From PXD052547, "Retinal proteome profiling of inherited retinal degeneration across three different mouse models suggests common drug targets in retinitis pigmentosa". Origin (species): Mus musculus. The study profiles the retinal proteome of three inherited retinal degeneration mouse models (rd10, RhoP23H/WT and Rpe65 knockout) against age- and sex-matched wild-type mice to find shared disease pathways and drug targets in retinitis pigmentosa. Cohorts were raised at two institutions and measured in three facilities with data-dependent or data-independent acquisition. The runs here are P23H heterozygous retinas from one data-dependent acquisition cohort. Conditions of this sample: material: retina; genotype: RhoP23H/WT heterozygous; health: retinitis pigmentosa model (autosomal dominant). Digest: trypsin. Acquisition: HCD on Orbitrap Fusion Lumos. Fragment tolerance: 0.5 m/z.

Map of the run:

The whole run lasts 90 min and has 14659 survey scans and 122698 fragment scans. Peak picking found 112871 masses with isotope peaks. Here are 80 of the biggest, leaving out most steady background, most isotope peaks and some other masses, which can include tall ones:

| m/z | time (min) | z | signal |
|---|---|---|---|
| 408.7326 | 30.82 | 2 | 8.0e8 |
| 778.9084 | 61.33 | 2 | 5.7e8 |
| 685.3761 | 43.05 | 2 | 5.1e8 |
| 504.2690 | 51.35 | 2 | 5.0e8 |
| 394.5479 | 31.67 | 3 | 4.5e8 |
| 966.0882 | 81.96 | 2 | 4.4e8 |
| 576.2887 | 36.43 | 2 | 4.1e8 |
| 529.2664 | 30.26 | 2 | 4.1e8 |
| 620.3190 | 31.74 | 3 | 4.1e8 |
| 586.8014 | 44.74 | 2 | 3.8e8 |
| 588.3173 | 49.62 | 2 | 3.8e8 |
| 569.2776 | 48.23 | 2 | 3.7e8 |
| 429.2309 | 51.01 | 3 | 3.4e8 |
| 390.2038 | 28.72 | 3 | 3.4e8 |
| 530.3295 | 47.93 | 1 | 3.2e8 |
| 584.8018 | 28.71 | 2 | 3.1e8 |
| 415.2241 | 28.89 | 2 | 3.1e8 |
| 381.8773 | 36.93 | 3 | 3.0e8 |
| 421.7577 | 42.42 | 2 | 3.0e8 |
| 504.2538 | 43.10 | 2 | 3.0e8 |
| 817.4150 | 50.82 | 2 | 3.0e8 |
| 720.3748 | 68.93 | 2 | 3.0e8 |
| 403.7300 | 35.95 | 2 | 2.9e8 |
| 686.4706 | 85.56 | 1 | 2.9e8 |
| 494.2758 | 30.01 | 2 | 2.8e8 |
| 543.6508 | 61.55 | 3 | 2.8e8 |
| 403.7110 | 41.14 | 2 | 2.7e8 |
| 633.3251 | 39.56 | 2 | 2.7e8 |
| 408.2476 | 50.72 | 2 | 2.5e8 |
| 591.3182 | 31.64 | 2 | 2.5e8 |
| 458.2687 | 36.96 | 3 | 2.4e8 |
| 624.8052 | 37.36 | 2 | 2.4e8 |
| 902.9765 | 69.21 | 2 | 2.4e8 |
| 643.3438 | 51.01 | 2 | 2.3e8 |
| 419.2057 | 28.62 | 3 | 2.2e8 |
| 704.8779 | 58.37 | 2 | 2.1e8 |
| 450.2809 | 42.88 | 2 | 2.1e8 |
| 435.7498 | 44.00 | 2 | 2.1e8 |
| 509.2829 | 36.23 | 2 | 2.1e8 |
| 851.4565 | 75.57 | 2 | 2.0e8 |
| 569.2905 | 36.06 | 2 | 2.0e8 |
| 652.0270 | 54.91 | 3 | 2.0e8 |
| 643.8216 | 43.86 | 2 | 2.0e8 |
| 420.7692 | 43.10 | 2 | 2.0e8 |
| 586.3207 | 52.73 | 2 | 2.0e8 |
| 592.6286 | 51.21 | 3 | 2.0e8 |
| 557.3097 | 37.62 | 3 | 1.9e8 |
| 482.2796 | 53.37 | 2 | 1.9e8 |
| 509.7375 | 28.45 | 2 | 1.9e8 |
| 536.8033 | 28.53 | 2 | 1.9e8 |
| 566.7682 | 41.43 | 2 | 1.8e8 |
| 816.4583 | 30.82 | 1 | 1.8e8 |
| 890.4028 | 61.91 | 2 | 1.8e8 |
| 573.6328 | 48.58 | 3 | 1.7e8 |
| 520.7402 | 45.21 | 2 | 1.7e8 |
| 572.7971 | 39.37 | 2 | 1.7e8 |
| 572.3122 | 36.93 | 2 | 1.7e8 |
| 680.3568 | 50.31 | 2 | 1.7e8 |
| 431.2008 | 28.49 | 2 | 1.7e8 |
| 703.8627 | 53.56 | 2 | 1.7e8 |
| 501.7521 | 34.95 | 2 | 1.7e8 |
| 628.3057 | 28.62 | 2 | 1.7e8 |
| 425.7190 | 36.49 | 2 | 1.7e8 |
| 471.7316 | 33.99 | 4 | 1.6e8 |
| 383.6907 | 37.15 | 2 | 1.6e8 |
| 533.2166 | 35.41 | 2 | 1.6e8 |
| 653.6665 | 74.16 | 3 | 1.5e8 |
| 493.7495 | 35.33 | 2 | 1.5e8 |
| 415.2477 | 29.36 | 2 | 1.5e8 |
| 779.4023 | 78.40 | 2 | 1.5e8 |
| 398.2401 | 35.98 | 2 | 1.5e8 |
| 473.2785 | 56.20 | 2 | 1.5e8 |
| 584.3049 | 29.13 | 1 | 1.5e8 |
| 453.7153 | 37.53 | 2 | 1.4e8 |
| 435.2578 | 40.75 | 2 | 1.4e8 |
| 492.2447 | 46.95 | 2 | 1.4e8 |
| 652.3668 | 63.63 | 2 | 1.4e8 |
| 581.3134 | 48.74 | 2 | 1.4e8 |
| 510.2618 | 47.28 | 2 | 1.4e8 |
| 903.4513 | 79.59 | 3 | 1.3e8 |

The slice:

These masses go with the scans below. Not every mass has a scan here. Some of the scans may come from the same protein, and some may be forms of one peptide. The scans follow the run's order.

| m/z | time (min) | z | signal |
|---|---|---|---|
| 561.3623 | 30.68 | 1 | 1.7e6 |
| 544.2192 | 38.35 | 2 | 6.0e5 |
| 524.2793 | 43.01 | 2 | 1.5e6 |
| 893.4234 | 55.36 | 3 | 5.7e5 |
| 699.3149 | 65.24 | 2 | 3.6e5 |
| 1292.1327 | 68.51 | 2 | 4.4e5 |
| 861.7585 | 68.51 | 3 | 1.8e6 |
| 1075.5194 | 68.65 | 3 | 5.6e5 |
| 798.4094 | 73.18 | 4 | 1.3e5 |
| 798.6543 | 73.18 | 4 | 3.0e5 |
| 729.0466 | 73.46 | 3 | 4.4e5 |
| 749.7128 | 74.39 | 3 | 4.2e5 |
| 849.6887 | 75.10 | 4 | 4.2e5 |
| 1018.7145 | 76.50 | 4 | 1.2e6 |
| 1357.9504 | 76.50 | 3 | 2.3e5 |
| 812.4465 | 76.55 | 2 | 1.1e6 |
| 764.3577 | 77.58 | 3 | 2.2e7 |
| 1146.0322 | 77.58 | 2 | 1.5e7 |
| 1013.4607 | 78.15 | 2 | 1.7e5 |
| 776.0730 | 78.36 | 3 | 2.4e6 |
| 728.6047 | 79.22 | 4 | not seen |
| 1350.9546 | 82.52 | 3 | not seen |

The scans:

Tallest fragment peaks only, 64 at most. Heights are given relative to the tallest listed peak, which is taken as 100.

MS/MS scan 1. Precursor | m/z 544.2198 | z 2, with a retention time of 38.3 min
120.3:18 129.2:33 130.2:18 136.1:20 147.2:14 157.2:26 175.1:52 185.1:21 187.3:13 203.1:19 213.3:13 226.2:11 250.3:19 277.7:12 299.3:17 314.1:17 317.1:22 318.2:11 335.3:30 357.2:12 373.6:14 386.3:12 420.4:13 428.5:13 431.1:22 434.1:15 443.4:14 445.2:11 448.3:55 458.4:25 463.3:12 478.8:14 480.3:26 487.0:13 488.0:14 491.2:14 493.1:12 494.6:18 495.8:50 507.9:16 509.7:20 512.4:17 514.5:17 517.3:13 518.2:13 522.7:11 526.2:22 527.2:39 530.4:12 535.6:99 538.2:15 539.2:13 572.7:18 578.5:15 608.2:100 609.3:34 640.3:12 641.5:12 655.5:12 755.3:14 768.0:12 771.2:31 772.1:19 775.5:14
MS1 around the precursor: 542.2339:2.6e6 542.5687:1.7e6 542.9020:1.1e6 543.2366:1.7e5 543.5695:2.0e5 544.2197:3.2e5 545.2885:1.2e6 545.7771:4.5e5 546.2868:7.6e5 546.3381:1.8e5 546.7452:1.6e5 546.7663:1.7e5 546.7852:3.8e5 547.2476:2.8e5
Rank 1: DSNYC(+57.02)LC(+57.02)R (0.99)
Annotated peaks: 136.1 is imm(Y); 157.2 is y1-18; 175.1 is y1 or a2; 185.1 is b2-18; 203.1 is b2; 317.1 is b3; 335.3 is y2; 386.3 is y5(2+); 448.3 is y3; 480.3 is b4; 535.6 is parent-18(2+); 608.2 is y4; 609.3 is y4+i; 640.3 is b5; 771.2 is y5; 772.1 is y5+i

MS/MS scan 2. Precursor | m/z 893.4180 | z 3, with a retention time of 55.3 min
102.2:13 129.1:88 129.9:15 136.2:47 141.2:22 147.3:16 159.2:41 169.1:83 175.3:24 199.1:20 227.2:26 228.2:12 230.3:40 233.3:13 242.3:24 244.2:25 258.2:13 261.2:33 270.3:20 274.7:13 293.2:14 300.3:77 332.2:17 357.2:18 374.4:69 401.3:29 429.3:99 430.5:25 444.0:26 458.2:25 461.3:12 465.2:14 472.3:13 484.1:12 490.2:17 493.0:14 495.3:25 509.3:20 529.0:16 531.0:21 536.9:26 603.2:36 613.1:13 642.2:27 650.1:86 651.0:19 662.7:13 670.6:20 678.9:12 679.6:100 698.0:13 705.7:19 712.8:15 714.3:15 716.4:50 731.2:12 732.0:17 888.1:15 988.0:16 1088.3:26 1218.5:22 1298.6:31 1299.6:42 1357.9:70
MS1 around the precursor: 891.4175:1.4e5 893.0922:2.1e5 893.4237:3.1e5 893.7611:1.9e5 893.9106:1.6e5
Rank 1: KLSEC(+57.02)LQ(+0.98)EVYEPEWPGRDEANK (0.70); KLSEC(+57.02)LQEVYEPEWPGRDEANK isolated at M+1 (0.10)
Annotated peaks (best match): 129.1 is y1-18; 136.2 is imm(Y); 147.3 is y1; 159.2 is imm(W); 242.3 is b2; 244.2 is y2-17; 261.2 is y2; 332.2 is y3; 458.2 is b4; 461.3 is y4; 495.3 is b8(2+); 531.0 is y13(3+); 536.9 is y9(2+); 650.1 is y11(2+) or y16(3+); 1298.6 is y11

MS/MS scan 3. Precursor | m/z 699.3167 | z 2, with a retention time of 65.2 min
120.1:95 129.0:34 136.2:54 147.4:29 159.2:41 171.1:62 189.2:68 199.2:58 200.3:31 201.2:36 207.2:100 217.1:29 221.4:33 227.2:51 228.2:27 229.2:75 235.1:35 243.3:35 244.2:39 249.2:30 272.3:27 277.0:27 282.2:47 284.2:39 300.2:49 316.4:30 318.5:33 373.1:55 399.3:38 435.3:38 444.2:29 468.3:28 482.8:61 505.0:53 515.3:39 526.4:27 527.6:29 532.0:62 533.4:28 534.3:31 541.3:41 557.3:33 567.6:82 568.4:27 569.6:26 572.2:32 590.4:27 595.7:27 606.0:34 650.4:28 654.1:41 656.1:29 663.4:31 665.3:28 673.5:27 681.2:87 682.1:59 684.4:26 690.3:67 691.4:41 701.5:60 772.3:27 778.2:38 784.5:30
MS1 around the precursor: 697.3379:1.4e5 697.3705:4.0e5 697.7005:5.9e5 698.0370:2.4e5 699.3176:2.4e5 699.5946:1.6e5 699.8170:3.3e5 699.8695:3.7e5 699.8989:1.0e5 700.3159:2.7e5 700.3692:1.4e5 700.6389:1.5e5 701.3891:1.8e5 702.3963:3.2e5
Rank 1: WGEAGAEYVVEST (0.99)
Annotated peaks: 120.1 is y1; 136.2 is imm(Y); 207.2 is y2; 244.2 is b2; 373.1 is b3; 435.3 is y4; 444.2 is b4; 534.3 is y5; 572.2 is b6; 690.3 is parent-18(2+); 701.5 is b7

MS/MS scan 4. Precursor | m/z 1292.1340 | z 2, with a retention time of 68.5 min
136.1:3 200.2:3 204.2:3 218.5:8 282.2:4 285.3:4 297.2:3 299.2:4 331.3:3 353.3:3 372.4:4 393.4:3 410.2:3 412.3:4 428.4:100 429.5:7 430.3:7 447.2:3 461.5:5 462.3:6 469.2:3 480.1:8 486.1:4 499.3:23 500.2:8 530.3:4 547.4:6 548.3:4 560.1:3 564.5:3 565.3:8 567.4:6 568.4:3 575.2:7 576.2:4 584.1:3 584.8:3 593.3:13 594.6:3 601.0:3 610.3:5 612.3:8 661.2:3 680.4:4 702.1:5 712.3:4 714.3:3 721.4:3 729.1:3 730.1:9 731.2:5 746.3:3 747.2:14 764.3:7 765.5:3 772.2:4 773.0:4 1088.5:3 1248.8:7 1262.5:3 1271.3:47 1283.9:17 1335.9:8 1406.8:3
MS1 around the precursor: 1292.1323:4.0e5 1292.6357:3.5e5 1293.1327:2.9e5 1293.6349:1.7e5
Rank 1: YDNSLK(+43.01)IVSNASC(+57.02)TTNC(+57.02)LAPLAK (0.90)
Annotated peaks: 200.2 is y2-18; 218.5 is y2; 331.3 is y3; 393.4 is b3; 428.4 is y4; 429.5 is y4+i; 462.3 is b4-18; 480.1 is b4; 499.3 is y5; 500.2 is y5+i; 565.3 is a5; 593.3 is b5; 612.3 is y6; 747.2 is b6-17; 764.3 is b6; 765.5 is b6+i; 1406.8 is y13

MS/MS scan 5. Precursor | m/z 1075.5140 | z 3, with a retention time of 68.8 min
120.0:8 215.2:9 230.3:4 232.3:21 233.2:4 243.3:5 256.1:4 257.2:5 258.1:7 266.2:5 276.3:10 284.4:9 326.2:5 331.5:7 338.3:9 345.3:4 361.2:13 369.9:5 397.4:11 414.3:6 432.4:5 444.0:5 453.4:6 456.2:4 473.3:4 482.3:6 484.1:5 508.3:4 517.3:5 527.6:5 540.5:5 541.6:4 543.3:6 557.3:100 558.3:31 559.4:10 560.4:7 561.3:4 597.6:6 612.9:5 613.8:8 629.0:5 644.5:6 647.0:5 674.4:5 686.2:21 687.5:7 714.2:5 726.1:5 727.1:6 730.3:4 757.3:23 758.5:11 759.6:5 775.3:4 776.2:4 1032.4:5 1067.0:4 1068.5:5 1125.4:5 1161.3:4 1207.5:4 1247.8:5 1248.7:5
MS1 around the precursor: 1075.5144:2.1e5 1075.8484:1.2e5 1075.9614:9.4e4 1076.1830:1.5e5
Rank 1: SDTQQSEVTLSEPSVLSSTSQFQAEPVEGR isolated at M+1 (0.40); SDTQQSEVTLSEPSVLSSTSQ(+0.98)FQAEPVEGR (0.35); SDTQQSEVTLSEPSVLSSTSQFQ(+0.98)AEPVEGR (0.10)
Annotated peaks (best match): 120.0 is imm(F); 215.2 is y2-17; 232.3 is y2; 276.3 is a3; 361.2 is y3; 432.4 is b4; 543.3 is b5-17; 557.3 is y5; 558.3 is y5+i; 686.2 is y6; 757.3 is y7

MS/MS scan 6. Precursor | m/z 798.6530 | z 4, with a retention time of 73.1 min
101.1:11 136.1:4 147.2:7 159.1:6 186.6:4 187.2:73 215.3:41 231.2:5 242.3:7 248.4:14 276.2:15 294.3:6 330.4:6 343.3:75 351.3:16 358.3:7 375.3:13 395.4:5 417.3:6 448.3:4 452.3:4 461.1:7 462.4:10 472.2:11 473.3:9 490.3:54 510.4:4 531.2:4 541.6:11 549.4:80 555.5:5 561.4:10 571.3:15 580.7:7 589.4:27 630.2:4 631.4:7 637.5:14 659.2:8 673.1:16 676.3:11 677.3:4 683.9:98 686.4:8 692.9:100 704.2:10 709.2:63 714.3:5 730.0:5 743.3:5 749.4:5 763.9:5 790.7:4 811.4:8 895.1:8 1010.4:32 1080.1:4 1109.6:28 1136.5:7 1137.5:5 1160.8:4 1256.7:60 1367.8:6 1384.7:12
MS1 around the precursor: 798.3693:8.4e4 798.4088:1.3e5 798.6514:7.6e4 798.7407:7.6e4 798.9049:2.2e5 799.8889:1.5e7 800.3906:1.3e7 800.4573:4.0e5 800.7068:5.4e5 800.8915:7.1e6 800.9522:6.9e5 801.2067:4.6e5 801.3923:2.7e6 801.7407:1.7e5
Rank 1: no confident match

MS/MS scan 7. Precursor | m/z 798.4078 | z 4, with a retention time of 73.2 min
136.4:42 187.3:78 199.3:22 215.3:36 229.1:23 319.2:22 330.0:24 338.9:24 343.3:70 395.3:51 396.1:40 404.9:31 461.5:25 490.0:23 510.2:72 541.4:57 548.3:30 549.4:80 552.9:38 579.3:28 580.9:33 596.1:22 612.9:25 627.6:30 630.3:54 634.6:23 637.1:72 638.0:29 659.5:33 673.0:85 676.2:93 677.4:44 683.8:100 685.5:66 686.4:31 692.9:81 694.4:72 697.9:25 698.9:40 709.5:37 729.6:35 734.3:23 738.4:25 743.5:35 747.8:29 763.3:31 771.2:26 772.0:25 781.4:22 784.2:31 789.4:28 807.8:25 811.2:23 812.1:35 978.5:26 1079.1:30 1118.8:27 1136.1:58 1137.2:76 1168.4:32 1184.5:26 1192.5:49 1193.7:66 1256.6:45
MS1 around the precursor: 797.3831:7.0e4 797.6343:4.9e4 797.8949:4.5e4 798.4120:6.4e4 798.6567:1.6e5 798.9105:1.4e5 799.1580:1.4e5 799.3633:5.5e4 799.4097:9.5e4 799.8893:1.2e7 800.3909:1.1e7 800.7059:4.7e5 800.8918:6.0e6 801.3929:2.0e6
Rank 1: HAVSDPSILDSLDLNEDEREVLINNINR (0.90)
Annotated peaks: 395.3 is b4; 510.2 is b5; 579.3 is a6; 630.3 is y5; 685.5 is y11(2+); 694.4 is b7; 743.5 is y6; 789.4 is b15(2+) or b8-18; 807.8 is y13(2+); 978.5 is y16(2+); 1118.8 is b20(2+); 1136.1 is y19(2+); 1168.4 is b21(2+); 1192.5 is y20(2+)

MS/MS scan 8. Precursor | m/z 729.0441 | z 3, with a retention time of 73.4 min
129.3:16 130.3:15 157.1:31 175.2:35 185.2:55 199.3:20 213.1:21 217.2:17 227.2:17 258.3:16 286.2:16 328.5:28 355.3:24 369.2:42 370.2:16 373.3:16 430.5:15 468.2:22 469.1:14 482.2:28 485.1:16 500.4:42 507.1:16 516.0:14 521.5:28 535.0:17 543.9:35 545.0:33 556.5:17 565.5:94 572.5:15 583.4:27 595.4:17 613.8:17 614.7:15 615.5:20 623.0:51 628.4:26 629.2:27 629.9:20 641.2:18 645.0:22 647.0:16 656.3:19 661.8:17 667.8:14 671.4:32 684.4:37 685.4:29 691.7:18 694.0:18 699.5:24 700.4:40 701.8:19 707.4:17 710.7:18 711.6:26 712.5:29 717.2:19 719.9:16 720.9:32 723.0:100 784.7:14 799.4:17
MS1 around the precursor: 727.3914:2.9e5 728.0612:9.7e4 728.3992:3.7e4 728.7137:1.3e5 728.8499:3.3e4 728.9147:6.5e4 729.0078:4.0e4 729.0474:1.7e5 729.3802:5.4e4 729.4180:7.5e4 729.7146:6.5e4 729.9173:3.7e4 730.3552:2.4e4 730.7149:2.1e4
Rank 1: SPTSINTTLDILEDTTLGHR isolated at M+1 (0.85)
Annotated peaks: 157.1 is a2 or y1-18; 175.2 is y1; 185.2 is b2; 286.2 is b3; 369.2 is y3; 373.3 is b4; 482.2 is y4; 516.0 is b10(2+); 521.5 is y9(2+); 572.5 is b11(2+); 583.4 is y5; 684.4 is y6; 723.0 is parent-18(3+); 799.4 is y7

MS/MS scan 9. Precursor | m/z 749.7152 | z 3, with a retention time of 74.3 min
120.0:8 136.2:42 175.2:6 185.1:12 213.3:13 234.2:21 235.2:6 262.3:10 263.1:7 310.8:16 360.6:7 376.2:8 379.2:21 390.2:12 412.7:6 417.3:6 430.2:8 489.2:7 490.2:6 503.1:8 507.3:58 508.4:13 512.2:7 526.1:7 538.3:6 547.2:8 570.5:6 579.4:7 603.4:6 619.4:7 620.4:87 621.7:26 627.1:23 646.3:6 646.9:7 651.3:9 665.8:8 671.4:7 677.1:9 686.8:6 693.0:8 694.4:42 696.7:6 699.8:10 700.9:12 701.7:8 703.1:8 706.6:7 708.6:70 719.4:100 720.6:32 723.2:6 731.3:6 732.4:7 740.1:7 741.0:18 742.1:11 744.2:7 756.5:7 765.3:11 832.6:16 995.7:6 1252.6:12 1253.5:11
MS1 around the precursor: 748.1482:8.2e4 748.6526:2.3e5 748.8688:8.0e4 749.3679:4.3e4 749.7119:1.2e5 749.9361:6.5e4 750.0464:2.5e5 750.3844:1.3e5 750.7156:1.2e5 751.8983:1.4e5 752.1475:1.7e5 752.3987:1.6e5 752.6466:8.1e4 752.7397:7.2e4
Rank 1: NFQIVHADDPDYIVLQFGR (0.99)
Annotated peaks: 120.0 is imm(F); 136.2 is imm(Y); 175.2 is y1; 234.2 is a2; 262.3 is b2; 310.8 is y5(2+); 379.2 is y3; 390.2 is b3; 507.3 is y4; 508.4 is y4+i; 603.4 is y5-17; 620.4 is y5; 627.1 is b11(2+); 699.8 is b12-18(2+) or b12-17(2+); 708.6 is b12(2+); 719.4 is y6 or y12(2+); 765.3 is b13(2+); 832.6 is y7; 995.7 is y8; 1252.6 is b11; 1253.5 is b11+i

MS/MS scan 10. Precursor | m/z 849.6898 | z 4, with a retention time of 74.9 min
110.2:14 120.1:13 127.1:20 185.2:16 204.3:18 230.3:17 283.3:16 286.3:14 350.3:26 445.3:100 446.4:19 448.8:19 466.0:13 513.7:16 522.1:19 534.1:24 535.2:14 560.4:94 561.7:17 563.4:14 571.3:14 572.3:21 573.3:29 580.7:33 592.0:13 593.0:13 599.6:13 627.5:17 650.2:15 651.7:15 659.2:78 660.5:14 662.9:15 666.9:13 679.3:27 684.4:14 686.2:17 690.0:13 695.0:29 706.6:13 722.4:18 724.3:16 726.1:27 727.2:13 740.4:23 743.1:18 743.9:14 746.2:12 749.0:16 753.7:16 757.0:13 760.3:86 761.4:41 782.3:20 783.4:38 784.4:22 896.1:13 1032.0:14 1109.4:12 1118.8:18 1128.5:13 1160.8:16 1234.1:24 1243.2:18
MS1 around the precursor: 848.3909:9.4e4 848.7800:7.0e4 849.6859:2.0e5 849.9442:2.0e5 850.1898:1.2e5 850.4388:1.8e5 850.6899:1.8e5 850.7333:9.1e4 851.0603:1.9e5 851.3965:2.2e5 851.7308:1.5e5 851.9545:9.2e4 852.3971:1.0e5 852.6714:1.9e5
Rank 1: VIHDNFGIVEGLM(+15.99)TTVHAITATQK(+43.01)TVDGPSGK (0.40)
Annotated peaks: 110.2 is imm(H); 120.1 is imm(F); 185.2 is a2; 204.3 is y2; 350.3 is b3; 445.3 is y5; 446.4 is y5+i; 448.8 is b8(2+); 560.4 is y6; 580.7 is y11(2+); 627.5 is b17(3+); 659.2 is y7; 666.9 is y13(2+); 746.2 is b21(3+); 760.3 is y8; 761.4 is y8+i; 783.4 is b7; 784.4 is b7+i; 1118.8 is b21(2+)

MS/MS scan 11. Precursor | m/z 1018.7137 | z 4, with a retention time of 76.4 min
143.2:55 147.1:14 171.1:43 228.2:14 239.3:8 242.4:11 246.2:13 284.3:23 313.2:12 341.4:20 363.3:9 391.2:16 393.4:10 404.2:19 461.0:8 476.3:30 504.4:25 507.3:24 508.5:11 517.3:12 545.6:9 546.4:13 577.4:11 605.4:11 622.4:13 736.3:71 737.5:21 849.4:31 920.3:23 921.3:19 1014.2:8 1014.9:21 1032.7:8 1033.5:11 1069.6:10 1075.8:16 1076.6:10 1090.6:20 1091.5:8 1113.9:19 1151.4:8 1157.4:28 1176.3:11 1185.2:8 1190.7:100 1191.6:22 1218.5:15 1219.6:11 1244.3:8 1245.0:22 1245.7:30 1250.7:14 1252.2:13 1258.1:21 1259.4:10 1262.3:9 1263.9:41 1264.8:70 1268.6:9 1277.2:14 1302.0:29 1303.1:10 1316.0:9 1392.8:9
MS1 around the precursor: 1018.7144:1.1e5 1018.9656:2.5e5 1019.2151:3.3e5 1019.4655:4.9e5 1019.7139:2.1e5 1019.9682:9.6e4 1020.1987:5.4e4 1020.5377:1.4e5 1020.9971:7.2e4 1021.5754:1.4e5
Rank 1: GILGYTEDQVVSC(+57.02)DFNSNSHSSTFDAGAGIALNDNFVK with a sodium ion in place of a proton (+21.982 Da); the site is not settled (0.90)
Annotated peaks: 143.2 is a2; 147.1 is y1; 171.1 is b2; 228.2 is y2-18; 246.2 is y2; 284.3 is b3; 313.2 is a4; 341.4 is b4; 393.4 is y3; 461.0 is y8(2+); 476.3 is a5; 504.4 is b5; 507.3 is y4; 508.5 is y4+i; 517.3 is y9(2+); 577.4 is a6; 605.4 is b6; 622.4 is y5; 736.3 is y6; 737.5 is y6+i; 849.4 is b8 or y7; 1032.7 is y29(3+); 1033.5 is y9; 1090.6 is y10; 1091.5 is y10+i; 1190.7 is y33(3+); 1218.5 is y12; 1219.6 is y12+i; 1245.7 is b12-17; 1252.2 is b23-18(2+); 1263.9 is y35(3+)

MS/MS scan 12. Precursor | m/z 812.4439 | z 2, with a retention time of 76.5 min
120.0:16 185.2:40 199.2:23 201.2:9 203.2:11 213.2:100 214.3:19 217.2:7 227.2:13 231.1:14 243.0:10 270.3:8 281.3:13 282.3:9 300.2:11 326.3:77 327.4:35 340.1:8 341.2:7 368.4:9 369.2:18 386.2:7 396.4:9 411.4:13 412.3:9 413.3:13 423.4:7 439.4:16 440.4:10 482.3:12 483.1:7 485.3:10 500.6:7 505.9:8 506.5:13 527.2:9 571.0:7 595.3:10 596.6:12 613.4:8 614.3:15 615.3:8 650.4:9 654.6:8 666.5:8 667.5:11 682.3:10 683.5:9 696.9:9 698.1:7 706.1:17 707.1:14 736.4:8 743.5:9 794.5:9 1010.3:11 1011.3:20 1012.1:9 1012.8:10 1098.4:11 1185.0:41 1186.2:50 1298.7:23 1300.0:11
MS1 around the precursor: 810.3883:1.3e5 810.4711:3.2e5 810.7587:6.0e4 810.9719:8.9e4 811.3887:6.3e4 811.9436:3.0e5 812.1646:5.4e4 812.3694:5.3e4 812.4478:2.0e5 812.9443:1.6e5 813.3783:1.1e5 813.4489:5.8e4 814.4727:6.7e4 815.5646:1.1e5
Rank 1: VIQPTSGMIGNLSIPP (0.90); VLLLSSPGLEEFYR isolated at M+1 (0.05)
Different peptides fit this precursor.
Annotated peaks (best match): 185.2 is a2; 213.2 is y2 or b2; 326.3 is y3; 341.2 is b3; 413.3 is y4; 666.5 is b7-17; 683.5 is b7; 1298.7 is b13

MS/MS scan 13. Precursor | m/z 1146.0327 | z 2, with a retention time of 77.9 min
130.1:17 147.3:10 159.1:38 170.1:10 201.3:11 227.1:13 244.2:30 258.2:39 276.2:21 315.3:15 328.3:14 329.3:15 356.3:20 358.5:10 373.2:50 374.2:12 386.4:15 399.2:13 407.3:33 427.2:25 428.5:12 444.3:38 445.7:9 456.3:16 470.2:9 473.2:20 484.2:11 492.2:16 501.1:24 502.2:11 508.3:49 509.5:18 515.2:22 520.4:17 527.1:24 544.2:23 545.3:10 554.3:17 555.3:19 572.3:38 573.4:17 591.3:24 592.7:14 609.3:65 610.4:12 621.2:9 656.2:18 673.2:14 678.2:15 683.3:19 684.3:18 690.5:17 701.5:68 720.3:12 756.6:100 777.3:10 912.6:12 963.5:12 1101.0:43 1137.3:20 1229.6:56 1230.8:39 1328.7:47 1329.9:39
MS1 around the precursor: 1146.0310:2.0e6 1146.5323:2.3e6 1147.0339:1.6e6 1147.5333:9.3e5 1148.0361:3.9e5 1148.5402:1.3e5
Compared with scan 3, the neutral mass is about 893.43 Da heavier. Recurring here: that scan's b2, b3, b4, b6 and b7. Moved by the same mass: that scan's y4 to 1328.7 (y12 here).
Rank 1: WGEAGAEYVVESTGVFTTMEK (0.99)
Annotated peaks: 130.1 is y1-17; 147.3 is y1; 244.2 is b2; 258.2 is y2-18; 276.2 is y2; 373.2 is b3; 374.2 is b3+i; 407.3 is y3; 444.3 is b4; 473.2 is a5; 508.3 is y4; 554.3 is b6-18; 572.3 is b6; 573.4 is b6+i; 609.3 is y5; 610.4 is y5+i; 683.3 is b7-18; 701.5 is b7; 756.6 is y6; 912.6 is y8; 963.5 is b9; 1137.3 is parent-18(2+); 1229.6 is y11; 1328.7 is y12; 1329.9 is y12+i

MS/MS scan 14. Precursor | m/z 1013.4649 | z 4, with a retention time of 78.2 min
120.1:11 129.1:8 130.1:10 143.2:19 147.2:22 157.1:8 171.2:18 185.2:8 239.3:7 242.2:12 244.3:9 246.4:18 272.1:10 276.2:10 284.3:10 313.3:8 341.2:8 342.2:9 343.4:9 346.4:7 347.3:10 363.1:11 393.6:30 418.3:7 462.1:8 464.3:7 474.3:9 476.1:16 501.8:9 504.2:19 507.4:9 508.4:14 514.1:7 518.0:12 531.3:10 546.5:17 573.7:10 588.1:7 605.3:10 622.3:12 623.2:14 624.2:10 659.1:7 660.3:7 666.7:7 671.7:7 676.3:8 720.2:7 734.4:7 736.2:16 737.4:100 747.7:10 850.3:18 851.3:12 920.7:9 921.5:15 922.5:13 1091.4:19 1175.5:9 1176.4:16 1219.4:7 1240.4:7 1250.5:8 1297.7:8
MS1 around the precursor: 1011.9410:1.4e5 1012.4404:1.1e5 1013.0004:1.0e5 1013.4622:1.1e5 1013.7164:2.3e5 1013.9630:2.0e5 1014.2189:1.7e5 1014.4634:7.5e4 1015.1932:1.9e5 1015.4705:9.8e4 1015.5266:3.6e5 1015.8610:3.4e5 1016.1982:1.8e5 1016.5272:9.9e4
Relative to scan 11, this peptide measures about 21.00 Da lighter. Recurring here: that scan's b2, b3, b4, b5, b6, y1, y2 and y3.
Rank 1: GILGYTEDQVVSC(+57.02)DFNSNSHSSTFDAGAGIALNDN(+0.98)FVK (0.70); GILGYTEDQVVSC(+57.02)DFNSNSHSSTFDAGAGIALN(+0.98)DNFVK (0.30)
The site of the modification is ambiguous.
Annotated peaks (best match): 120.1 is imm(F); 129.1 is y1-18; 130.1 is y1-17; 143.2 is a2; 147.2 is y1; 171.2 is b2; 246.4 is y2; 284.3 is b3; 313.3 is a4; 341.2 is b4; 393.6 is y3; 504.2 is b5; 508.4 is y4; 518.0 is y9(2+); 546.5 is y10(2+); 605.3 is b6; 623.2 is y5; 734.4 is b7; 737.4 is y6; 850.3 is y7; 851.3 is y7+i; 921.5 is y8

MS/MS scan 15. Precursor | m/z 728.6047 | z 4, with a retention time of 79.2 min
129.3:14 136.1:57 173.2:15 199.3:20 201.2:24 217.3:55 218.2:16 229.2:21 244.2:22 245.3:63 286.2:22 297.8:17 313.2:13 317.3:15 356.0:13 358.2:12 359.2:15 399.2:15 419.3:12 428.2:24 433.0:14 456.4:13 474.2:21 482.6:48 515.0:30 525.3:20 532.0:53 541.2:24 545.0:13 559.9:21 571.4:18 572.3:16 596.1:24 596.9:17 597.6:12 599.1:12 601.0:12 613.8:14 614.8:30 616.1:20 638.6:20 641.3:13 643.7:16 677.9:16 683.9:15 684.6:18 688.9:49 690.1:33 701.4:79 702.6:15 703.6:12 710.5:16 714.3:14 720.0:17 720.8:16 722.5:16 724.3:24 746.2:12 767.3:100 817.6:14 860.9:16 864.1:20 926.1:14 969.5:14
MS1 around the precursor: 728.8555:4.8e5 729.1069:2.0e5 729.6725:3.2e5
Rank 1: unidentified

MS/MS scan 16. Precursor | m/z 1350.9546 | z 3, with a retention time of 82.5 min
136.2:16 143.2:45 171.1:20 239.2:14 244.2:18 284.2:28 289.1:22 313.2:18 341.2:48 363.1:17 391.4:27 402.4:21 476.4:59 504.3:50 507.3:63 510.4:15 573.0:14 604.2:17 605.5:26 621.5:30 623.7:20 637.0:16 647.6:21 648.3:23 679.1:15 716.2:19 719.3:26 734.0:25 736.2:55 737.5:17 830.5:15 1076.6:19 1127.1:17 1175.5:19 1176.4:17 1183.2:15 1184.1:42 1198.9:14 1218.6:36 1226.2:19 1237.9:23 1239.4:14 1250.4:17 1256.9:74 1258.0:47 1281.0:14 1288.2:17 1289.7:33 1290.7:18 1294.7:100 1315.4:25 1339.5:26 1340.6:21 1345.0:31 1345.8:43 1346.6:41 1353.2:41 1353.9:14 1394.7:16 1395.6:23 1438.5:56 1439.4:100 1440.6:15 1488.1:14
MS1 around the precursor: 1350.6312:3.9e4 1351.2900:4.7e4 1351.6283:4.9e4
Compared with scan 11, the neutral mass is about 20.98 Da lighter. Shared peaks include scan 11's b2, b3, b4, b5, y4, y6 and y12. Moved by the same mass, divided by the ion's charge: scan 11's y33(3+) to 1183.2.
Rank 1: GILGYTEDQVVSC(+57.02)DFNSN(+0.98)SHSSTFDAGAGIALNDNFVK (0.55); GILGYTEDQVVSC(+57.02)DFN(+0.98)SNSHSSTFDAGAGIALNDNFVK (0.10); GILGYTEDQVVSC(+57.02)DFNSNSHSSTFDAGAGIALNDNFVK isolated at M+1 (0.05)
Annotated peaks (best match): 136.2 is imm(Y); 143.2 is a2; 171.1 is b2; 284.2 is b3; 313.2 is a4; 341.2 is b4; 504.3 is b5; 507.3 is y4; 719.3 is y6-17; 736.2 is y6; 1076.6 is b10; 1127.1 is y22(2+); 1183.2 is y33(3+); 1184.1 is y23(2+); 1218.6 is y12; 1237.9 is y34(3+); 1250.4 is b23(2+); 1289.7 is y13; 1290.7 is y13+i; 1315.4 is y25(2+) or b24-18(2+); 1345.0 is parent-18(3+); 1438.5 is y27(2+); 1488.1 is y28(2+)

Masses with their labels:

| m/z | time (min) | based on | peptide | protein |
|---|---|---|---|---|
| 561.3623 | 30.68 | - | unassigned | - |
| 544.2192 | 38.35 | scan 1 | DSNYC(+57.02)LC(+57.02)R | Asic2 |
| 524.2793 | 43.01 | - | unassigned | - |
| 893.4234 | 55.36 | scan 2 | KLSEC(+57.02)LQ(+0.98)EVYEPEWPGRDEANK (modification uncertain) | Bin1 |
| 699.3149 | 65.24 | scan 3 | WGEAGAEYVVEST | Gapdh |
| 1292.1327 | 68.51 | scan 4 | YDNSLK(+43.01)IVSNASC(+57.02)TTNC(+57.02)LAPLAK | Gapdh |
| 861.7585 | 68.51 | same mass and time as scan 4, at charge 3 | YDNSLK(+43.01)IVSNASC(+57.02)TTNC(+57.02)LAPLAK | Gapdh |
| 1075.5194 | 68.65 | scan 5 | SDTQQSEVTLSEPSVLSSTSQFQAEPVEGR isolated at M+1 (modification uncertain) | Ank2 (or a close relative) |
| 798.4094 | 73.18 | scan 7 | HAVSDPSILDSLDLNEDEREVLINNINR | Eif2s1 |
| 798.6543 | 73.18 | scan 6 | unassigned | - |
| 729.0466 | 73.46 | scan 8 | SPTSINTTLDILEDTTLGHR isolated at M+1 | Scn7a |
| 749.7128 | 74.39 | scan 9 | NFQIVHADDPDYIVLQFGR | Tulp1 |
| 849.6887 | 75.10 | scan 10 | VIHDNFGIVEGLM(+15.99)TTVHAITATQK(+43.01)TVDGPSGK (only a guess) | Gapdh, if the peptide is right |
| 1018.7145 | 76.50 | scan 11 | GILGYTEDQVVSC(+57.02)DFNSNSHSSTFDAGAGIALNDNFVK and a sodium ion in place of a proton (+21.982 Da), position not fixed by the fragments | Gapdh |
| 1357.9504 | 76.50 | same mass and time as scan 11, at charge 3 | GILGYTEDQVVSC(+57.02)DFNSNSHSSTFDAGAGIALNDNFVK with a sodium ion in place of a proton (+21.982 Da); the site is not settled | Gapdh |
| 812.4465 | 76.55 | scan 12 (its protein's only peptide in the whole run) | VIQPTSGMIGNLSIPP | Dsg1c (rests on one peptide) |
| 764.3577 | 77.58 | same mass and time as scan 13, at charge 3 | WGEAGAEYVVESTGVFTTMEK | Gapdh |
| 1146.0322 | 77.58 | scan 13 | WGEAGAEYVVESTGVFTTMEK | Gapdh |
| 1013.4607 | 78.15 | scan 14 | GILGYTEDQVVSC(+57.02)DFNSNSHSSTFDAGAGIALNDN(+0.98)FVK (site uncertain) | Gapdh |
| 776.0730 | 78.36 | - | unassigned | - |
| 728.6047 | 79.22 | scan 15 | unassigned | - |
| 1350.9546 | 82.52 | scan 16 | GILGYTEDQVVSC(+57.02)DFNSN(+0.98)SHSSTFDAGAGIALNDNFVK (uncertain) | Gapdh, if the peptide is right |

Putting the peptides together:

- Scans 3, 4, 11, 13 and 14: 4 peptides of Glyceraldehyde-3-phosphate dehydrogenase (Gapdh, P16858). These scans cover residues 85-105, 138-160 and 270-307 of its 333 residues. Scans 10 and 16 may belong here too.